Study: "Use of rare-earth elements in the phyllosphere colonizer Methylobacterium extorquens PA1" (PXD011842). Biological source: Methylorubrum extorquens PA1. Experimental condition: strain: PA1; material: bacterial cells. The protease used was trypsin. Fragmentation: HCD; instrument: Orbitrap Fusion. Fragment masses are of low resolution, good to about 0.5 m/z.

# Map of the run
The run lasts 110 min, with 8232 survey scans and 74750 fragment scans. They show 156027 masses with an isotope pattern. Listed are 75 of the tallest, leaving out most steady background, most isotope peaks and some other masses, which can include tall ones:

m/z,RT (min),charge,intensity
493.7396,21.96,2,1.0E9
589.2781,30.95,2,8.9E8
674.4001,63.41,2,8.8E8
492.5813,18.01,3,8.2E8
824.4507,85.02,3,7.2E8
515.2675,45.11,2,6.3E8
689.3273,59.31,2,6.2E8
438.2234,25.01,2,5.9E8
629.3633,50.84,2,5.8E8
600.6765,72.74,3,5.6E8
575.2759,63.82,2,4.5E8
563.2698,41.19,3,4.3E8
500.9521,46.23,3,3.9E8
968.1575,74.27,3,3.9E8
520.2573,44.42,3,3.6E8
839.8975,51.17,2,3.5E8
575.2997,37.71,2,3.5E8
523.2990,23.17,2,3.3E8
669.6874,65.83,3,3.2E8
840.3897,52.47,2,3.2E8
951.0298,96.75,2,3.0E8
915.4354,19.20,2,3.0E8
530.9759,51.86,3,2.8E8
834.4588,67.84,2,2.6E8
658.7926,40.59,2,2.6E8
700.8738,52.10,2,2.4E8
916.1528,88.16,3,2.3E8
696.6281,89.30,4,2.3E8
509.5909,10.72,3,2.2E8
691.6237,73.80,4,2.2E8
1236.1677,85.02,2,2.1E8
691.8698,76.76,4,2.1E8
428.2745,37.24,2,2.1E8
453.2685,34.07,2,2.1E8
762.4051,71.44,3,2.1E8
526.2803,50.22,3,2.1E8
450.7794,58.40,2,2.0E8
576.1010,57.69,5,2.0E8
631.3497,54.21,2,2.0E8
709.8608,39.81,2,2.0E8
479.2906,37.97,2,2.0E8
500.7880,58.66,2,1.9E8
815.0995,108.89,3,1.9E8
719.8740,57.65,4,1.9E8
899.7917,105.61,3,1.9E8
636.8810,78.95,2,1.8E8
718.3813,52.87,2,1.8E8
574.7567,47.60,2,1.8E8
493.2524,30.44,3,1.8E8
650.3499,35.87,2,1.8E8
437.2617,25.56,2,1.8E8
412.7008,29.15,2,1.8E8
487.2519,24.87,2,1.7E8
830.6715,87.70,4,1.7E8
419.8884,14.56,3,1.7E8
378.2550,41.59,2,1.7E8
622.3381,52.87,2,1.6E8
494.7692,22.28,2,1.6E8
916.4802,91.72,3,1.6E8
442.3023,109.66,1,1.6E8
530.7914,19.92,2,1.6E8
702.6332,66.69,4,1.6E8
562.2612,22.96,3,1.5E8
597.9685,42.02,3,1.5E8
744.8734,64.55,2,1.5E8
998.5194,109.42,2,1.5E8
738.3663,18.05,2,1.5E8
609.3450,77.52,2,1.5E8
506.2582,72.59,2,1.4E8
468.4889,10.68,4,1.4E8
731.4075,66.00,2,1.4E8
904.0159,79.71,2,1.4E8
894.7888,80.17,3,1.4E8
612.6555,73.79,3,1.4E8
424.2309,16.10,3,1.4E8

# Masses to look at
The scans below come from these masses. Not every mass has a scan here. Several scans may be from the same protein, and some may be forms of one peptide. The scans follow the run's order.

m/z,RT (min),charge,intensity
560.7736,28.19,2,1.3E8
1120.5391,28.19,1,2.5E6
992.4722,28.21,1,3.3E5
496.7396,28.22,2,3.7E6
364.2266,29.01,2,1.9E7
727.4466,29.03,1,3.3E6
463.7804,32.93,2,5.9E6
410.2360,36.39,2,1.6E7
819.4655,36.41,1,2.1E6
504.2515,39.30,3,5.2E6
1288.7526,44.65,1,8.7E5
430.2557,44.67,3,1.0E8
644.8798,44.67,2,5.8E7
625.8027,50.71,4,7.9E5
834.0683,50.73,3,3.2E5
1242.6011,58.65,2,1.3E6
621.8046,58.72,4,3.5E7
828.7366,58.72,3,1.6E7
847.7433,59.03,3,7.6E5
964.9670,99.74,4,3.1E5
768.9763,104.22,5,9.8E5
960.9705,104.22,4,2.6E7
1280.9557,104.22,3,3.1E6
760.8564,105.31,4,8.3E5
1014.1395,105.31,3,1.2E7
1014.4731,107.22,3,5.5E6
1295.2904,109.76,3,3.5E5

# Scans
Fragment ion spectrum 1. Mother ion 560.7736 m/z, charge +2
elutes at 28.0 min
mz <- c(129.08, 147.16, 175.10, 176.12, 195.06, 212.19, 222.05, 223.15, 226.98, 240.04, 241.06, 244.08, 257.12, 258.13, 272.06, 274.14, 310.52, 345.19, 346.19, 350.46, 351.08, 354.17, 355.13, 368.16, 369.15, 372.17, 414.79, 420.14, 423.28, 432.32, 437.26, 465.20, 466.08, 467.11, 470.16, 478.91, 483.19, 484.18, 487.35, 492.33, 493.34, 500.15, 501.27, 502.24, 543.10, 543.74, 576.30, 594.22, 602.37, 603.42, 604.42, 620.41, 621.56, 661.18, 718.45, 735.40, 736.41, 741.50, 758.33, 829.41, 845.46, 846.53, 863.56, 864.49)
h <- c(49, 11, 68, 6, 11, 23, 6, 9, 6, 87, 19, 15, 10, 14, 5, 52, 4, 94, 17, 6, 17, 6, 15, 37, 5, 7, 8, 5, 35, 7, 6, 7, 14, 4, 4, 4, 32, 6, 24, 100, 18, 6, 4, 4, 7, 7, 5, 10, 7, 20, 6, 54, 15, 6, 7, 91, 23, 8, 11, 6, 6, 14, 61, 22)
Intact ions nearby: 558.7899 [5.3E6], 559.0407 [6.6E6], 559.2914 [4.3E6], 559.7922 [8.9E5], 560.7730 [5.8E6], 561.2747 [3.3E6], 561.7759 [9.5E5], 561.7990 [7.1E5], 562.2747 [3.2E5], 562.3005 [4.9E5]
Call: EQQDQFAVR [0.99]
Fragment assignments:
175.10: y1
240.04: b2-H2O
257.12: y2-NH3
258.13: b2
274.14: y2
345.19: y3
368.16: b3-H2O or y6²⁺
432.32: y7²⁺
483.19: b4-H2O
487.35: y8-H2O²⁺
492.33: y4
493.34: y4 isotope
602.37: y5-H2O
603.42: y5-NH3
604.42: y5-NH3 isotope
620.41: y5
621.56: y5 isotope
718.45: y6-NH3
735.40: y6
736.41: y6 isotope
758.33: b6-H2O
829.41: b7-H2O
845.46: y7-H2O
863.56: y7
864.49: y7 isotope

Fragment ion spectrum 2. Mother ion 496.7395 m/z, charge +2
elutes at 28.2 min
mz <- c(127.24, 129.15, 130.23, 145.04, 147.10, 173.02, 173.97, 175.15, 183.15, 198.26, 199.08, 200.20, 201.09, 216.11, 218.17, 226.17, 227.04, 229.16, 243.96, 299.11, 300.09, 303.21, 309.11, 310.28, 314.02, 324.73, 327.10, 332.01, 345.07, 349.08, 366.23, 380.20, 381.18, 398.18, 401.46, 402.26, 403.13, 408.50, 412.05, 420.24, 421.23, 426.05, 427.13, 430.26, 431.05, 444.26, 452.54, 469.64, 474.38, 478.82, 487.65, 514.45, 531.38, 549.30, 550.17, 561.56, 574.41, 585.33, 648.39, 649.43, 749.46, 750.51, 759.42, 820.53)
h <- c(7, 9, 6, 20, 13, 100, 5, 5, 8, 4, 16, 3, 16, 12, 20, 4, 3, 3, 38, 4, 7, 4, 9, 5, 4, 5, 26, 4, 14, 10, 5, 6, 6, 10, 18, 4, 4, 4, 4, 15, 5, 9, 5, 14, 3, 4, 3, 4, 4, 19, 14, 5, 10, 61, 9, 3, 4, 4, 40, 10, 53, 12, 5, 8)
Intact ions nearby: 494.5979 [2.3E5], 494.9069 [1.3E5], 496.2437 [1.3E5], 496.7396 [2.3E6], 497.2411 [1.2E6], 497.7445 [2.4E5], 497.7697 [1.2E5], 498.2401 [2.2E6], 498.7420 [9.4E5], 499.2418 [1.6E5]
Call: DGATVEAMAK [0.99]
Fragment assignments:
129.15: y1-H2O
145.04: a2
147.10: y1
173.02: b2
201.09: y2-NH3
216.11: a3
218.17: y2
226.17: b3-H2O
243.96: b3
324.73: y6²⁺
327.10: b4-H2O
345.07: b4
349.08: y3
403.13: y4-NH3
420.24: y4
421.23: y4 isotope
430.26: y9-H2O²⁺
444.26: b5
487.65: p-H2O²⁺
549.30: y5
550.17: y5 isotope
648.39: y6
649.43: y6 isotope
749.46: y7
750.51: y7 isotope
820.53: y8

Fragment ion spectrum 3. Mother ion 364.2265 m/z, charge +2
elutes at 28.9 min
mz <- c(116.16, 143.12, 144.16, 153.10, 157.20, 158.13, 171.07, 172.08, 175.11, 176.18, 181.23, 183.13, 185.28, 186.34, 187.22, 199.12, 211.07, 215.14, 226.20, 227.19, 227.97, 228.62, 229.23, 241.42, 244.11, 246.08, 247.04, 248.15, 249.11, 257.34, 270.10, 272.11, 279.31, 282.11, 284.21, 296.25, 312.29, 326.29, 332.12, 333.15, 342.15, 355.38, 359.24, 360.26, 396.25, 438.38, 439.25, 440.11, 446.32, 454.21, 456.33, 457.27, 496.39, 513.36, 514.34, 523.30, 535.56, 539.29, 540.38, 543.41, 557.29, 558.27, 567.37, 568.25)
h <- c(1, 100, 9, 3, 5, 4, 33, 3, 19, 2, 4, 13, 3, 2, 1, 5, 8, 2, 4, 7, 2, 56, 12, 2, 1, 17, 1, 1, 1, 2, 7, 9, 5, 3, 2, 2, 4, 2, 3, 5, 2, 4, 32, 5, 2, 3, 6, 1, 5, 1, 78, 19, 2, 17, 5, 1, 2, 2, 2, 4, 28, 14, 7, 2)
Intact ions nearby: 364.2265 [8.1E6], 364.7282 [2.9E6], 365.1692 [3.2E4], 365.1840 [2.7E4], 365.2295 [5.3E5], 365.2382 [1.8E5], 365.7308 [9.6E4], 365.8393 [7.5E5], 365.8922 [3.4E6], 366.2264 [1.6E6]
Call: GITPLAR [0.98]
Fragment assignments:
143.12: a2
153.10: b2-H2O
171.07: b2
175.11: y1
228.62: y4²⁺
246.08: y2
272.11: b3
342.15: y3-NH3
359.24: y3
360.26: y3 isotope
439.25: y4-NH3
440.11: y4-NH3 isotope
456.33: y4
457.27: y4 isotope
557.29: y5
558.27: y5 isotope

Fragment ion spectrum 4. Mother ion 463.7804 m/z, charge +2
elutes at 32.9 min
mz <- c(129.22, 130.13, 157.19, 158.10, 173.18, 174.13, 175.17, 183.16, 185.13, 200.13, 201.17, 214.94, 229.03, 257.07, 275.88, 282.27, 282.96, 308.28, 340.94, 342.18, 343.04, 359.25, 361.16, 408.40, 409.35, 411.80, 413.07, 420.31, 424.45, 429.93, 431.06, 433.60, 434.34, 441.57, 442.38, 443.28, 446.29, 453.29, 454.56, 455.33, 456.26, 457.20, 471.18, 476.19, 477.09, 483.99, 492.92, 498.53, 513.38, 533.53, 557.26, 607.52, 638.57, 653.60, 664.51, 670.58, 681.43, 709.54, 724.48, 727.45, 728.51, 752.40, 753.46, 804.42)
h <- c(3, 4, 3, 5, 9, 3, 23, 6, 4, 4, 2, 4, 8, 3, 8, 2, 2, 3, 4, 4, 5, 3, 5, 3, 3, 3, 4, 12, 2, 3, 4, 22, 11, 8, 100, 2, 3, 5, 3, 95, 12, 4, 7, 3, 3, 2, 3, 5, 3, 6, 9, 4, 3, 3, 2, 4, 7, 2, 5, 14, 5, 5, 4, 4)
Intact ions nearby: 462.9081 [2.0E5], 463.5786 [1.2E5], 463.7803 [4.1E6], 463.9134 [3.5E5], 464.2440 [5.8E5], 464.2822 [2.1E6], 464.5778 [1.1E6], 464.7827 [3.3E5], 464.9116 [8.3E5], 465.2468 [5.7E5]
Compared with scan 3, the neutral mass is about 199.11 Da heavier. Recurring here: scan 3's y1, y3 and y5. Shifted by that mass: that scan's b3 to 471.18 (b4 here).
Call: [Carbamyl]-RGITPLAR [0.90]
Fragment assignments:
158.10: y1-NH3
175.17: y1
200.13: b1
257.07: b2
359.25: y3
453.29: b4-H2O
471.18: b4
557.26: y5
681.43: b6
727.45: y7
728.51: y7 isotope
752.40: b7

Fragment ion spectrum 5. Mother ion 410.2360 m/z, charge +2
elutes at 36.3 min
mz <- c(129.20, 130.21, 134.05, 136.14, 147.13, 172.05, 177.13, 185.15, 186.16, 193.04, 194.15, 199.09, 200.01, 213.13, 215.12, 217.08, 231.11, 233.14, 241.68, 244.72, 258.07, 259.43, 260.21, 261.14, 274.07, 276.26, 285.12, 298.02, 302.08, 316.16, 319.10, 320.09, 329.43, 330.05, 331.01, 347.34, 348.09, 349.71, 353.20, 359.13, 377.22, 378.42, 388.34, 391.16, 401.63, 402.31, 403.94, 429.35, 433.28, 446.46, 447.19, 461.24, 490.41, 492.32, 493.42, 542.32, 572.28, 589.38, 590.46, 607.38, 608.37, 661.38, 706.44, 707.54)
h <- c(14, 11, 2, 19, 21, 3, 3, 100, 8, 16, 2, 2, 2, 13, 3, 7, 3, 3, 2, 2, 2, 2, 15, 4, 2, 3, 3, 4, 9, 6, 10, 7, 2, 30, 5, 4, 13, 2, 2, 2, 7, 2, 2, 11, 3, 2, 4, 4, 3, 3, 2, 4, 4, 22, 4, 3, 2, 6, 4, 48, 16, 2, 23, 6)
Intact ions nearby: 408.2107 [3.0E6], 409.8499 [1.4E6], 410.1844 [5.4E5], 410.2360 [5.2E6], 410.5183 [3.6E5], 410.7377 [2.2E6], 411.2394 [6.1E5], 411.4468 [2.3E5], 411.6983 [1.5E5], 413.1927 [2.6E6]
Call: LVDTMIK [0.99]
Fragment assignments:
129.20: y1-H2O
147.13: y1
185.15: a2
213.13: b2
260.21: y2
391.16: y3
429.35: b4
492.32: y4
493.42: y4 isotope
542.32: b5-H2O
589.38: y5-H2O
607.38: y5
608.37: y5 isotope
706.44: y6
707.54: y6 isotope

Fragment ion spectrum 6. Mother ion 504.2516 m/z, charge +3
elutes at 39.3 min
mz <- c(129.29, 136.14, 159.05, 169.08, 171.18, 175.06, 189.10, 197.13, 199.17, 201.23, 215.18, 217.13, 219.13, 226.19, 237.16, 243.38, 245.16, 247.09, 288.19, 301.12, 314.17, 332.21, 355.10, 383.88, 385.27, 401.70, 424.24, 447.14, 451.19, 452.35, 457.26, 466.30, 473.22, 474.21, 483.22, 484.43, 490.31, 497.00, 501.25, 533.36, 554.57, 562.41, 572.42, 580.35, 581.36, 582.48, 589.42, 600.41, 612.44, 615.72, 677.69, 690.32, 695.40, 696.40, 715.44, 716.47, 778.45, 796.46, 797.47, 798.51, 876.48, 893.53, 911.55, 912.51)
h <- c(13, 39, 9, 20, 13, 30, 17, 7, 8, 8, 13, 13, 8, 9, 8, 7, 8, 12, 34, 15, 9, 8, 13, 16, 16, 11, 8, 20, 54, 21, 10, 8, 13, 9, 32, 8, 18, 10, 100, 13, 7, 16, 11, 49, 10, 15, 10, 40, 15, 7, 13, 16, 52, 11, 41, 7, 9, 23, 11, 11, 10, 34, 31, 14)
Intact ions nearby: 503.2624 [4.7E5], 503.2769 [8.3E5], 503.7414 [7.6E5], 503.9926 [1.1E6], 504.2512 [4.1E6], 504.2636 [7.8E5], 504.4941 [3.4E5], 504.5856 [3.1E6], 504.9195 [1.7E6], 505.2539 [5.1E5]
Call: KGDTVVDTDEYIR [0.99]
Fragment assignments:
136.14: Y immonium
175.06: y1
226.19: y3²⁺
288.19: y2
301.12: b3 or b6²⁺
451.19: y3
452.35: y3 isotope
457.26: b9-H2O²⁺
466.30: b9²⁺
501.25: b5
580.35: y4
581.36: y4 isotope
600.41: b6
612.44: b11²⁺
695.40: y5
696.40: y5 isotope
715.44: b7
716.47: b7 isotope
778.45: y6-H2O
796.46: y6
797.47: y6 isotope
911.55: y7
912.51: y7 isotope

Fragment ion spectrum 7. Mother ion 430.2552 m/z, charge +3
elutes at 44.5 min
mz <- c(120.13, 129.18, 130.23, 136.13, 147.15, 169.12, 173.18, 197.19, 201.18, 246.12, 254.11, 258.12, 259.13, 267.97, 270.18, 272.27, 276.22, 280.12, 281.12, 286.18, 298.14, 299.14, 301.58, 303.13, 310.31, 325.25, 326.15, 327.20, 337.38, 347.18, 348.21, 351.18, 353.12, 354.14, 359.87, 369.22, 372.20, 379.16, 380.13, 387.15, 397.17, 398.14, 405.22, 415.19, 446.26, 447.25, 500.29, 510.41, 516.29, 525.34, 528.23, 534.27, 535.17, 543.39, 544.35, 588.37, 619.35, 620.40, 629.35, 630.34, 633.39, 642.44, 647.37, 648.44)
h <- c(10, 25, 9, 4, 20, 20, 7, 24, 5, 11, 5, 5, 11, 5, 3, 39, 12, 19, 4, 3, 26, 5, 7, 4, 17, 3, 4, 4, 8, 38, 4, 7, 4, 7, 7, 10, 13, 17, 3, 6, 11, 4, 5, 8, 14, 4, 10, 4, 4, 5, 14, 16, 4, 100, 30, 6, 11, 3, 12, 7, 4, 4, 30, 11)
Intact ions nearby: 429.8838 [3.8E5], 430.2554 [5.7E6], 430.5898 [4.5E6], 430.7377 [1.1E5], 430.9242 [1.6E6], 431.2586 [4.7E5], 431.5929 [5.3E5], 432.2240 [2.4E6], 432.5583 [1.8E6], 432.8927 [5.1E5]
Call: FKEEIVPVTVK [0.99]
Fragment assignments:
120.13: F immonium
147.15: y1
246.12: y2
259.13: b2-NH3
272.27: y5²⁺
276.22: b2
347.18: y3
405.22: b3
446.26: y4
447.25: y4 isotope
516.29: b4-H2O
534.27: b4
535.17: b4 isotope
543.39: y5
544.35: y5 isotope
629.35: b5-H2O
642.44: y6
647.37: b5
648.44: b5 isotope

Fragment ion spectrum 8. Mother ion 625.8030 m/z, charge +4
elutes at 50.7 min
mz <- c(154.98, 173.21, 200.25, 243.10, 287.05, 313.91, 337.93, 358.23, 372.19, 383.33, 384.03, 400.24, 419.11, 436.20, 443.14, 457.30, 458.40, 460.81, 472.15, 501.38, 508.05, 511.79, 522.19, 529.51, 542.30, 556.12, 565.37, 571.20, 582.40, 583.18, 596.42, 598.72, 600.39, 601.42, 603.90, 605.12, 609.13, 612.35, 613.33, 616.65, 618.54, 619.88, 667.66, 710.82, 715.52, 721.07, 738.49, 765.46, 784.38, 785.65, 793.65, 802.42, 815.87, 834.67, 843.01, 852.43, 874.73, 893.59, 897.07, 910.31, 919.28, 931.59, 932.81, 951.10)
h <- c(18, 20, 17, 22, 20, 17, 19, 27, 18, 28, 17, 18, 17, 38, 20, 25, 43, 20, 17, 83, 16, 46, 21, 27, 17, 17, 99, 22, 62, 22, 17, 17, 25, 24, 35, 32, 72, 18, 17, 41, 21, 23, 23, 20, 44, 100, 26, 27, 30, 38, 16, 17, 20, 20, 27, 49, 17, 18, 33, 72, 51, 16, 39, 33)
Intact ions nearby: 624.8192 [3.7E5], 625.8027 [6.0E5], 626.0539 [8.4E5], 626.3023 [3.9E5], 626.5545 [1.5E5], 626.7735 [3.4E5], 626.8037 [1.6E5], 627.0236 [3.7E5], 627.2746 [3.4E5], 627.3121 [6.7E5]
Against scan 6, the neutral mass is about 989.45 Da heavier. Recurring here: that scan's b5, b6, b7 and b11²⁺. Moved by the same mass, divided by the ion's charge: scan 6's y3²⁺ to 721.07 (y13²⁺ here).
Call: KGDTVVDTDEYIRDGATVEAM[Oxidation]AK [0.99]
Fragment assignments:
200.25: y2-H2O
358.23: b7²⁺
436.20: y4
501.38: b5
565.37: y5
600.39: b6
612.35: b11²⁺
715.52: b7
721.07: y13²⁺
765.46: y7
785.65: y14²⁺
843.01: y15²⁺
893.59: y9 or y16²⁺
919.28: b17²⁺
931.59: b9
951.10: y17²⁺

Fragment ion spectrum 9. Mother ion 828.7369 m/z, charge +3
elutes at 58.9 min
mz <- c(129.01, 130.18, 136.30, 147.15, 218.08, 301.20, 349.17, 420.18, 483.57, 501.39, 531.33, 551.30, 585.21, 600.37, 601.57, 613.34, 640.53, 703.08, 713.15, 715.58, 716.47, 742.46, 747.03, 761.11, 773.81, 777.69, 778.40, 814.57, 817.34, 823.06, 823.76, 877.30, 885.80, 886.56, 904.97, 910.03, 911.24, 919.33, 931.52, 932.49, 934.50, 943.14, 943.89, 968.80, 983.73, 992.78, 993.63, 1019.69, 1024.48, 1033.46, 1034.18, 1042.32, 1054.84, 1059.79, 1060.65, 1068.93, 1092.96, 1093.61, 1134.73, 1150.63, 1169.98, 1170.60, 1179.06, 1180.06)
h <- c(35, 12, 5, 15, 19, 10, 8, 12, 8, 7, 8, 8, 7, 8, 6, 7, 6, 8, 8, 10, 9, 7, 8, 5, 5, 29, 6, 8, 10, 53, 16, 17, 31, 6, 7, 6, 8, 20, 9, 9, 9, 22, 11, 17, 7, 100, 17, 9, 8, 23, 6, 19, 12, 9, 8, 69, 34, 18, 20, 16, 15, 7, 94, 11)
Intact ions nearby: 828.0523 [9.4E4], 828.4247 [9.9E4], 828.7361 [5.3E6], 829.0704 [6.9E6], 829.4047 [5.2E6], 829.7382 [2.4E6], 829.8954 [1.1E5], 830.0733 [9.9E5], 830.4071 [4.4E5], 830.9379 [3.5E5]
Compared with scan 8, the neutral mass is about 15.99 Da lighter. The peaks in common include scan 8's b5, b6, b9 and b17²⁺. Moved by the same mass, divided by the ion's charge: that scan's y4 to 420.18, y13²⁺ to 713.15, y14²⁺ to 777.69, y17²⁺ to 943.14.
Call: KGDTVVDTDEYIRDGATVEAMAK [0.99]
Fragment assignments:
129.01: y1-H2O
147.15: y1
218.08: y2
301.20: b3
349.17: y3
420.18: y4
501.39: b5
600.37: b6
713.15: y13²⁺
747.03: b13²⁺
777.69: y14²⁺
823.06: p-H2O³⁺
877.30: y9
885.80: y16²⁺
910.03: b17-H2O²⁺
919.33: b17²⁺
931.52: b9
943.14: y17²⁺
968.80: b18²⁺
992.78: y18²⁺
1042.32: y19²⁺ or b10-H2O
1068.93: b20²⁺
1092.96: y20²⁺

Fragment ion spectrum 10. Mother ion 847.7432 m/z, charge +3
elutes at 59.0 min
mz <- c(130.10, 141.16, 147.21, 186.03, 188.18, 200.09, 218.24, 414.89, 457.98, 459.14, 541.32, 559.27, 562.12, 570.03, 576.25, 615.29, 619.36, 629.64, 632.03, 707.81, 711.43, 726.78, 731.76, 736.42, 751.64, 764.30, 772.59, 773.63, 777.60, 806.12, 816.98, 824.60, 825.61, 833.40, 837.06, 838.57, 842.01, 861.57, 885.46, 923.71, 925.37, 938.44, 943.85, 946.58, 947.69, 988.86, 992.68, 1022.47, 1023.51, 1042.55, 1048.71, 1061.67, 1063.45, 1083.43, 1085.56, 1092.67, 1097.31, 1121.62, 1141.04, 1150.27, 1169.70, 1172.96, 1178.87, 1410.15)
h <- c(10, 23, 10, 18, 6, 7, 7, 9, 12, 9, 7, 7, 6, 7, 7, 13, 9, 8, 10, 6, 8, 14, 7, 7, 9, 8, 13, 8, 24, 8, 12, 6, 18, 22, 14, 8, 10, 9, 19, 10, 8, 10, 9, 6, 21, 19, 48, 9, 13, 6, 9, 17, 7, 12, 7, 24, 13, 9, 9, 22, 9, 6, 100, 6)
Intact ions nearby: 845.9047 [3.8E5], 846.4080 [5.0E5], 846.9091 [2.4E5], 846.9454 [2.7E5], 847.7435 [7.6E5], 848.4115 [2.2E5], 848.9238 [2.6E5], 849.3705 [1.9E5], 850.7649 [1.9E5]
Relative to scan 9, the neutral mass is about 57.02 Da heavier. Recurring here: that scan's y1, y2, y14²⁺, y16²⁺ and y20²⁺. Shifted by that mass, divided by the ion's charge: scan 9's b17²⁺ to 947.69, b20²⁺ to 1097.31.
Call: [Carbamidomethyl]-KGDTVVDTDEYIRDGATVEAMAK [0.90]
Fragment assignments:
147.21: y1
218.24: y2
541.32: b5-NH3
559.27: b10²⁺
772.59: b7
773.63: b7 isotope
777.60: y14²⁺
842.01: p-H2O³⁺
861.57: b15²⁺
885.46: y16²⁺
947.69: b17²⁺
992.68: y10
1061.67: b19²⁺
1092.67: y20²⁺
1097.31: b20²⁺
1150.27: y21²⁺
1169.70: y22-H2O²⁺
1178.87: y22²⁺

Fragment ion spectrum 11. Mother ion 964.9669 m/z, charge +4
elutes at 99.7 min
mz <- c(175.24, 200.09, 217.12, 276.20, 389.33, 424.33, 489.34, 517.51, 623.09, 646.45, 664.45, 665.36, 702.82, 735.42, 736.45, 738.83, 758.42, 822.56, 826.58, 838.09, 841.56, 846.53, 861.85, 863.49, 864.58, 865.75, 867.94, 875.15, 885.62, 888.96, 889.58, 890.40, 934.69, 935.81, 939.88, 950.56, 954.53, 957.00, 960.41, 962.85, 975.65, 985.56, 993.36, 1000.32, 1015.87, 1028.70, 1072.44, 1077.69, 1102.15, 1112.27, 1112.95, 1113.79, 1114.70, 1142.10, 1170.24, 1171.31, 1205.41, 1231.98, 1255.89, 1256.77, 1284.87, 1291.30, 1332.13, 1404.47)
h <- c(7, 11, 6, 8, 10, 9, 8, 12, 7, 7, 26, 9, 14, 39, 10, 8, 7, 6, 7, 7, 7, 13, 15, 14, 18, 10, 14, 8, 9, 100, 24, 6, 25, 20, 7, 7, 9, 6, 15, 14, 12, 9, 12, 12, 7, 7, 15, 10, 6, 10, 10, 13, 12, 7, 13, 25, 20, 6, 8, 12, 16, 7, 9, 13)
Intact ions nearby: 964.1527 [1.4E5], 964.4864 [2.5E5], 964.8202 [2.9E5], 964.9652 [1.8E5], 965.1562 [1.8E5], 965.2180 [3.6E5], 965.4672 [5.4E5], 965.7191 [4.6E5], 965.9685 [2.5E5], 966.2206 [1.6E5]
Call: LVDTM[Oxidation]IKDGLWDAFNGYHMGQTAENVAQAFQLTR [0.85] or LVDTMIKDGLWDAFNGYHM[Oxidation]GQTAENVAQAFQLTR [0.15]
The fragments leave the site open.
Fragment assignments for the first candidate:
175.24: y1
276.20: y2
389.33: y3
517.51: y4 or y9²⁺
646.45: y5-H2O
664.45: y5
665.36: y5 isotope
735.42: y6
736.45: y6 isotope
846.53: y7-NH3
863.49: y7
934.69: y8
957.00: y25³⁺
1112.95: b19²⁺
1205.41: b21²⁺
1255.89: b22²⁺
1291.30: b23²⁺

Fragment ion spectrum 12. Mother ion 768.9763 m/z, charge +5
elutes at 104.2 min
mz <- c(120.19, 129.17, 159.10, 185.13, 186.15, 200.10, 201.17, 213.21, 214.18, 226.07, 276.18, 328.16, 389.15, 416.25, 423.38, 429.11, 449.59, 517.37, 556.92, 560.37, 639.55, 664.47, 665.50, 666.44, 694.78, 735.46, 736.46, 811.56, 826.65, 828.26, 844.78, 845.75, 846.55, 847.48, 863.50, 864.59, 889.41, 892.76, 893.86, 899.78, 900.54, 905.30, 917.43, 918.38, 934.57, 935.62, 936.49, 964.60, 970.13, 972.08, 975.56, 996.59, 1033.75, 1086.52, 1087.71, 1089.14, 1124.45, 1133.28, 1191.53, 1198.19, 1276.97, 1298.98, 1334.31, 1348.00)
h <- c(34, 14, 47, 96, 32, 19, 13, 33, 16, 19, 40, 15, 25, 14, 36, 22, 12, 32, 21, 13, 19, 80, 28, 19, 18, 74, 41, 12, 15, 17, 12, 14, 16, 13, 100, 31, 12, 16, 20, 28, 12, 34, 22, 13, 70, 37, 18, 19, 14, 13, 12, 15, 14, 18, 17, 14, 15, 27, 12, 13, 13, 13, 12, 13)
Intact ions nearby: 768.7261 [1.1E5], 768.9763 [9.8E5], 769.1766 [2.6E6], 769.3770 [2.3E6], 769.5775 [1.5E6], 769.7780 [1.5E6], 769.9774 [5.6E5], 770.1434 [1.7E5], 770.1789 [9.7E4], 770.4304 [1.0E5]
Compared with scan 11, the neutral mass is about 15.99 Da lighter. Shared peaks include scan 11's y2, y3, y5, y6, y7 and y8.
Call: LVDTMIKDGLWDAFNGYHMGQTAENVAQAFQLTR [0.99]
Fragment assignments:
120.19: F immonium
159.10: W immonium
185.13: a2
213.21: b2
276.18: y2
328.16: b3
389.15: y3
517.37: y4
560.37: b5
664.47: y5
665.50: y5 isotope
735.46: y6
736.46: y6 isotope
846.55: y7-NH3
863.50: y7
864.59: y7 isotope
934.57: y8
935.62: y8 isotope
1033.75: y9
1086.52: b10
1133.28: b20²⁺
1348.00: b24²⁺

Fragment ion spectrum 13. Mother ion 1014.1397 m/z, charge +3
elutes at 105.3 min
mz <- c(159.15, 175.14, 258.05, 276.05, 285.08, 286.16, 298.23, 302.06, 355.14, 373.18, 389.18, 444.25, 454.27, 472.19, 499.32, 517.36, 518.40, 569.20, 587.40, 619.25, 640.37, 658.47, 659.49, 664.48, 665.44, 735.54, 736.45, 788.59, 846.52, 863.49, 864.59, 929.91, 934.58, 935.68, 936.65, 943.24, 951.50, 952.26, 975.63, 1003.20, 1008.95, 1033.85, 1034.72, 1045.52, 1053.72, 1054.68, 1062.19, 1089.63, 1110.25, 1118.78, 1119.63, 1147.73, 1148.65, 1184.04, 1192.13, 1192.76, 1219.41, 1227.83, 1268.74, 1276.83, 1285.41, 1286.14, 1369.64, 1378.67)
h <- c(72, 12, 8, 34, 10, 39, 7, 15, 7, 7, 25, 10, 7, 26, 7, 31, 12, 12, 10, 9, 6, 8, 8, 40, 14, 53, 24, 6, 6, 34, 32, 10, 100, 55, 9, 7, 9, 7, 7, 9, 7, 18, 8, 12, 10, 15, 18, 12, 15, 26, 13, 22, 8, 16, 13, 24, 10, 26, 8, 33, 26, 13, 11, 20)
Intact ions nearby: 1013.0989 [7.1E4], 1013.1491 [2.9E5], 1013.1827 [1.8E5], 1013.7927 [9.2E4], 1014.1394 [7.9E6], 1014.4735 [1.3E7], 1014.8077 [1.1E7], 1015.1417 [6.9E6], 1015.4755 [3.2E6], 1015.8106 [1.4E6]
Against scan 12, the neutral mass is about 800.45 Da lighter. The peaks in common include that scan's y2, y3, y4, y5, y6, y7 and y8. Shifted by that mass: that scan's b10 to 286.16 (b3 here).
Call: DGLWDAFNGYHMGQTAENVAQAFQLTR [0.99]
Fragment assignments:
159.15: W immonium
175.14: y1
276.05: y2
286.16: b3
389.18: y3
444.25: a4
454.27: b4-H2O
472.19: b4
499.32: y4-H2O
517.36: y4
518.40: y4 isotope
569.20: b5-H2O
587.40: b5
640.37: b6-H2O
658.47: b6
664.48: y5
665.44: y5 isotope
735.54: y6
736.45: y6 isotope
846.52: y7-NH3
863.49: y7
934.58: y8
935.68: y8 isotope
951.50: y17²⁺
1089.63: b20²⁺
1118.78: y20²⁺
1147.73: y10
1148.65: y10 isotope
1192.13: y21²⁺
1227.83: y22²⁺
1276.83: y11
1285.41: y23²⁺

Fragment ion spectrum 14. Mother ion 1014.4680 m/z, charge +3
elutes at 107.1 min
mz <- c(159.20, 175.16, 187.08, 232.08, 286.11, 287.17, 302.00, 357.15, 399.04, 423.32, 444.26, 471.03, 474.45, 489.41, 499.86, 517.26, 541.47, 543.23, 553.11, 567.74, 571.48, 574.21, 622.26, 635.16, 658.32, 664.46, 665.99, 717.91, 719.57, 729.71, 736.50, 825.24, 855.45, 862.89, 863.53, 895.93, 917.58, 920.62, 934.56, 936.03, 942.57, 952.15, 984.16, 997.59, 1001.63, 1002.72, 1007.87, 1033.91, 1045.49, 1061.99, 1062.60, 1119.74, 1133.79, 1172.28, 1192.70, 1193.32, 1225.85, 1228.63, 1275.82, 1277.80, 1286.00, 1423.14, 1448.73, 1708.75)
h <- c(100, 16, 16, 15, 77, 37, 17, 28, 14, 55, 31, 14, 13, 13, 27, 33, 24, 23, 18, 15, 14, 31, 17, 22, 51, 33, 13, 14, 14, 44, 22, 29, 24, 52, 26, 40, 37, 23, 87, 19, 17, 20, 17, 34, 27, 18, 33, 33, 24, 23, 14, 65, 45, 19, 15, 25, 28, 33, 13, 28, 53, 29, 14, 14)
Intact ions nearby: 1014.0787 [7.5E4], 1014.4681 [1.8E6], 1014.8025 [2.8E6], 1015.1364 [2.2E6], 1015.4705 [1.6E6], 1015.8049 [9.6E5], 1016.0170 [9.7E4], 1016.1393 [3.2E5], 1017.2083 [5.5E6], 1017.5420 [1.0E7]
Call: DGLWDAFN[Deamidated]GYHMGQTAENVAQAFQLTR [0.45] or DGLWDAFNGYHMGQTAEN[Deamidated]VAQAFQLTR [0.35] or DGLWDAFNGYHMGQ[Deamidated]TAENVAQAFQLTR [0.15]
The fragments leave the site open.
Fragment assignments for the first candidate:
159.20: W immonium
175.16: y1
286.11: b3
517.26: y4
658.32: b6
664.46: y5
863.53: y7
920.62: b8
934.56: y8
942.57: y17-H2O²⁺
1033.91: y9
1045.49: b19-H2O²⁺
1061.99: y19²⁺
1192.70: y21²⁺
1286.00: y23²⁺
1448.73: y13

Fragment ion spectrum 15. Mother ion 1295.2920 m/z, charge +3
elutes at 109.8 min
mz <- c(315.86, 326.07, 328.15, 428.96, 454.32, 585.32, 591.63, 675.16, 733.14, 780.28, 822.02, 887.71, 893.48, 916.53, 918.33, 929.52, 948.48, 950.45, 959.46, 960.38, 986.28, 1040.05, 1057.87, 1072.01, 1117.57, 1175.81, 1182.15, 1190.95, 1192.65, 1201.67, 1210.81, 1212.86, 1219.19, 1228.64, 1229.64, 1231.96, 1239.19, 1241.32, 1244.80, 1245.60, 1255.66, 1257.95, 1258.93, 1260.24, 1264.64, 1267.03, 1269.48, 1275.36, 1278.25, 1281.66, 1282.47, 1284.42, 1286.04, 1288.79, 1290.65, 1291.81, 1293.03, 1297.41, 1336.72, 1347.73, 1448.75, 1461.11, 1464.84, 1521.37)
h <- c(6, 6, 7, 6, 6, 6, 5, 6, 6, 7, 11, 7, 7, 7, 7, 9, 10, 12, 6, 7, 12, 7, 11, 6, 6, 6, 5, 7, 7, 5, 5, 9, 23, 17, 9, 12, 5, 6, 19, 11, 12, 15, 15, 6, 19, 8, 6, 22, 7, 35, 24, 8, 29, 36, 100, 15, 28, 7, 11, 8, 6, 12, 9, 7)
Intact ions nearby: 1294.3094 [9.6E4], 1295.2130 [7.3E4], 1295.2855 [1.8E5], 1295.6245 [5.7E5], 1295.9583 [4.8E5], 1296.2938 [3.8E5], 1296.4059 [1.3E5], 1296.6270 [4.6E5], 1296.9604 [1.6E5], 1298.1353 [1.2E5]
Call: no peptide assigned

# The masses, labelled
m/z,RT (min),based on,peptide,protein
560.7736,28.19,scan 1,EQQDQFAVR,Beta-ketothiolase (A0AAX3WAP5)
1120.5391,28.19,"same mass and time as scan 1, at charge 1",EQQDQFAVR,Beta-ketothiolase (A0AAX3WAP5)
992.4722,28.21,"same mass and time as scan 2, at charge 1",DGATVEAMAK,Beta-ketothiolase (A0AAX3WAP5)
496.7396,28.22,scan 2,DGATVEAMAK,Beta-ketothiolase (A0AAX3WAP5)
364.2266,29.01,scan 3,GITPLAR,Beta-ketothiolase (A0AAX3WAP5)
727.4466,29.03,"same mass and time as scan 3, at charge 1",GITPLAR,Beta-ketothiolase (A0AAX3WAP5)
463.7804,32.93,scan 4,[Carbamyl]-RGITPLAR,Beta-ketothiolase (A0AAX3WAP5)
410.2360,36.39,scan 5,LVDTMIK,Beta-ketothiolase (A0AAX3WAP5)
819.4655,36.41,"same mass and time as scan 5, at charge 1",LVDTMIK,Beta-ketothiolase (A0AAX3WAP5)
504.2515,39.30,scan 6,KGDTVVDTDEYIR,Beta-ketothiolase (A0AAX3WAP5)
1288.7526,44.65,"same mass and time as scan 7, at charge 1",FKEEIVPVTVK,Beta-ketothiolase (A0AAX3WAP5)
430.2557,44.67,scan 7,FKEEIVPVTVK,Beta-ketothiolase (A0AAX3WAP5)
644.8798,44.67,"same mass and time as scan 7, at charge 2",FKEEIVPVTVK,Beta-ketothiolase (A0AAX3WAP5)
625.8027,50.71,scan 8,KGDTVVDTDEYIRDGATVEAM[Oxidation]AK,Beta-ketothiolase (A0AAX3WAP5)
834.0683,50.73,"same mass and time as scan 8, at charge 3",KGDTVVDTDEYIRDGATVEAM[Oxidation]AK,Beta-ketothiolase (A0AAX3WAP5)
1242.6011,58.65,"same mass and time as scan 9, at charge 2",KGDTVVDTDEYIRDGATVEAMAK,Beta-ketothiolase (A0AAX3WAP5)
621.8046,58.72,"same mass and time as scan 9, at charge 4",KGDTVVDTDEYIRDGATVEAMAK,Beta-ketothiolase (A0AAX3WAP5)
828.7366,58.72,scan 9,KGDTVVDTDEYIRDGATVEAMAK,Beta-ketothiolase (A0AAX3WAP5)
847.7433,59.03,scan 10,[Carbamidomethyl]-KGDTVVDTDEYIRDGATVEAMAK,Beta-ketothiolase (A0AAX3WAP5)
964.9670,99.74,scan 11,LVDTM[Oxidation]IKDGLWDAFNGYHMGQTAENVAQAFQLTR (site uncertain),Beta-ketothiolase (A0AAX3WAP5)
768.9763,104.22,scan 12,LVDTMIKDGLWDAFNGYHMGQTAENVAQAFQLTR,Beta-ketothiolase (A0AAX3WAP5)
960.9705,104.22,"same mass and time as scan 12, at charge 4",LVDTMIKDGLWDAFNGYHMGQTAENVAQAFQLTR,Beta-ketothiolase (A0AAX3WAP5)
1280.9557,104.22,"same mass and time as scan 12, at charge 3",LVDTMIKDGLWDAFNGYHMGQTAENVAQAFQLTR,Beta-ketothiolase (A0AAX3WAP5)
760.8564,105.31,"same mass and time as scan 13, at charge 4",DGLWDAFNGYHMGQTAENVAQAFQLTR,Beta-ketothiolase (A0AAX3WAP5)
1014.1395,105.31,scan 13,DGLWDAFNGYHMGQTAENVAQAFQLTR,Beta-ketothiolase (A0AAX3WAP5)
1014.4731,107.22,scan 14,DGLWDAFN[Deamidated]GYHMGQTAENVAQAFQLTR (site uncertain),Beta-ketothiolase (A0AAX3WAP5)
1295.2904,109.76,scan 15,unlabelled,-

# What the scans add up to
- Scans 1, 2, 3, 4, 5, 6, 7, 8, 9, 10, 11, 12, 13 and 14: 10 peptides of Beta-ketothiolase (KEC54_19050, A0AAX3WAP5, Methylorubrum extorquens). These scans cover residues 141-183, 197-207, 210-232 and 269-276 of its 394 residues.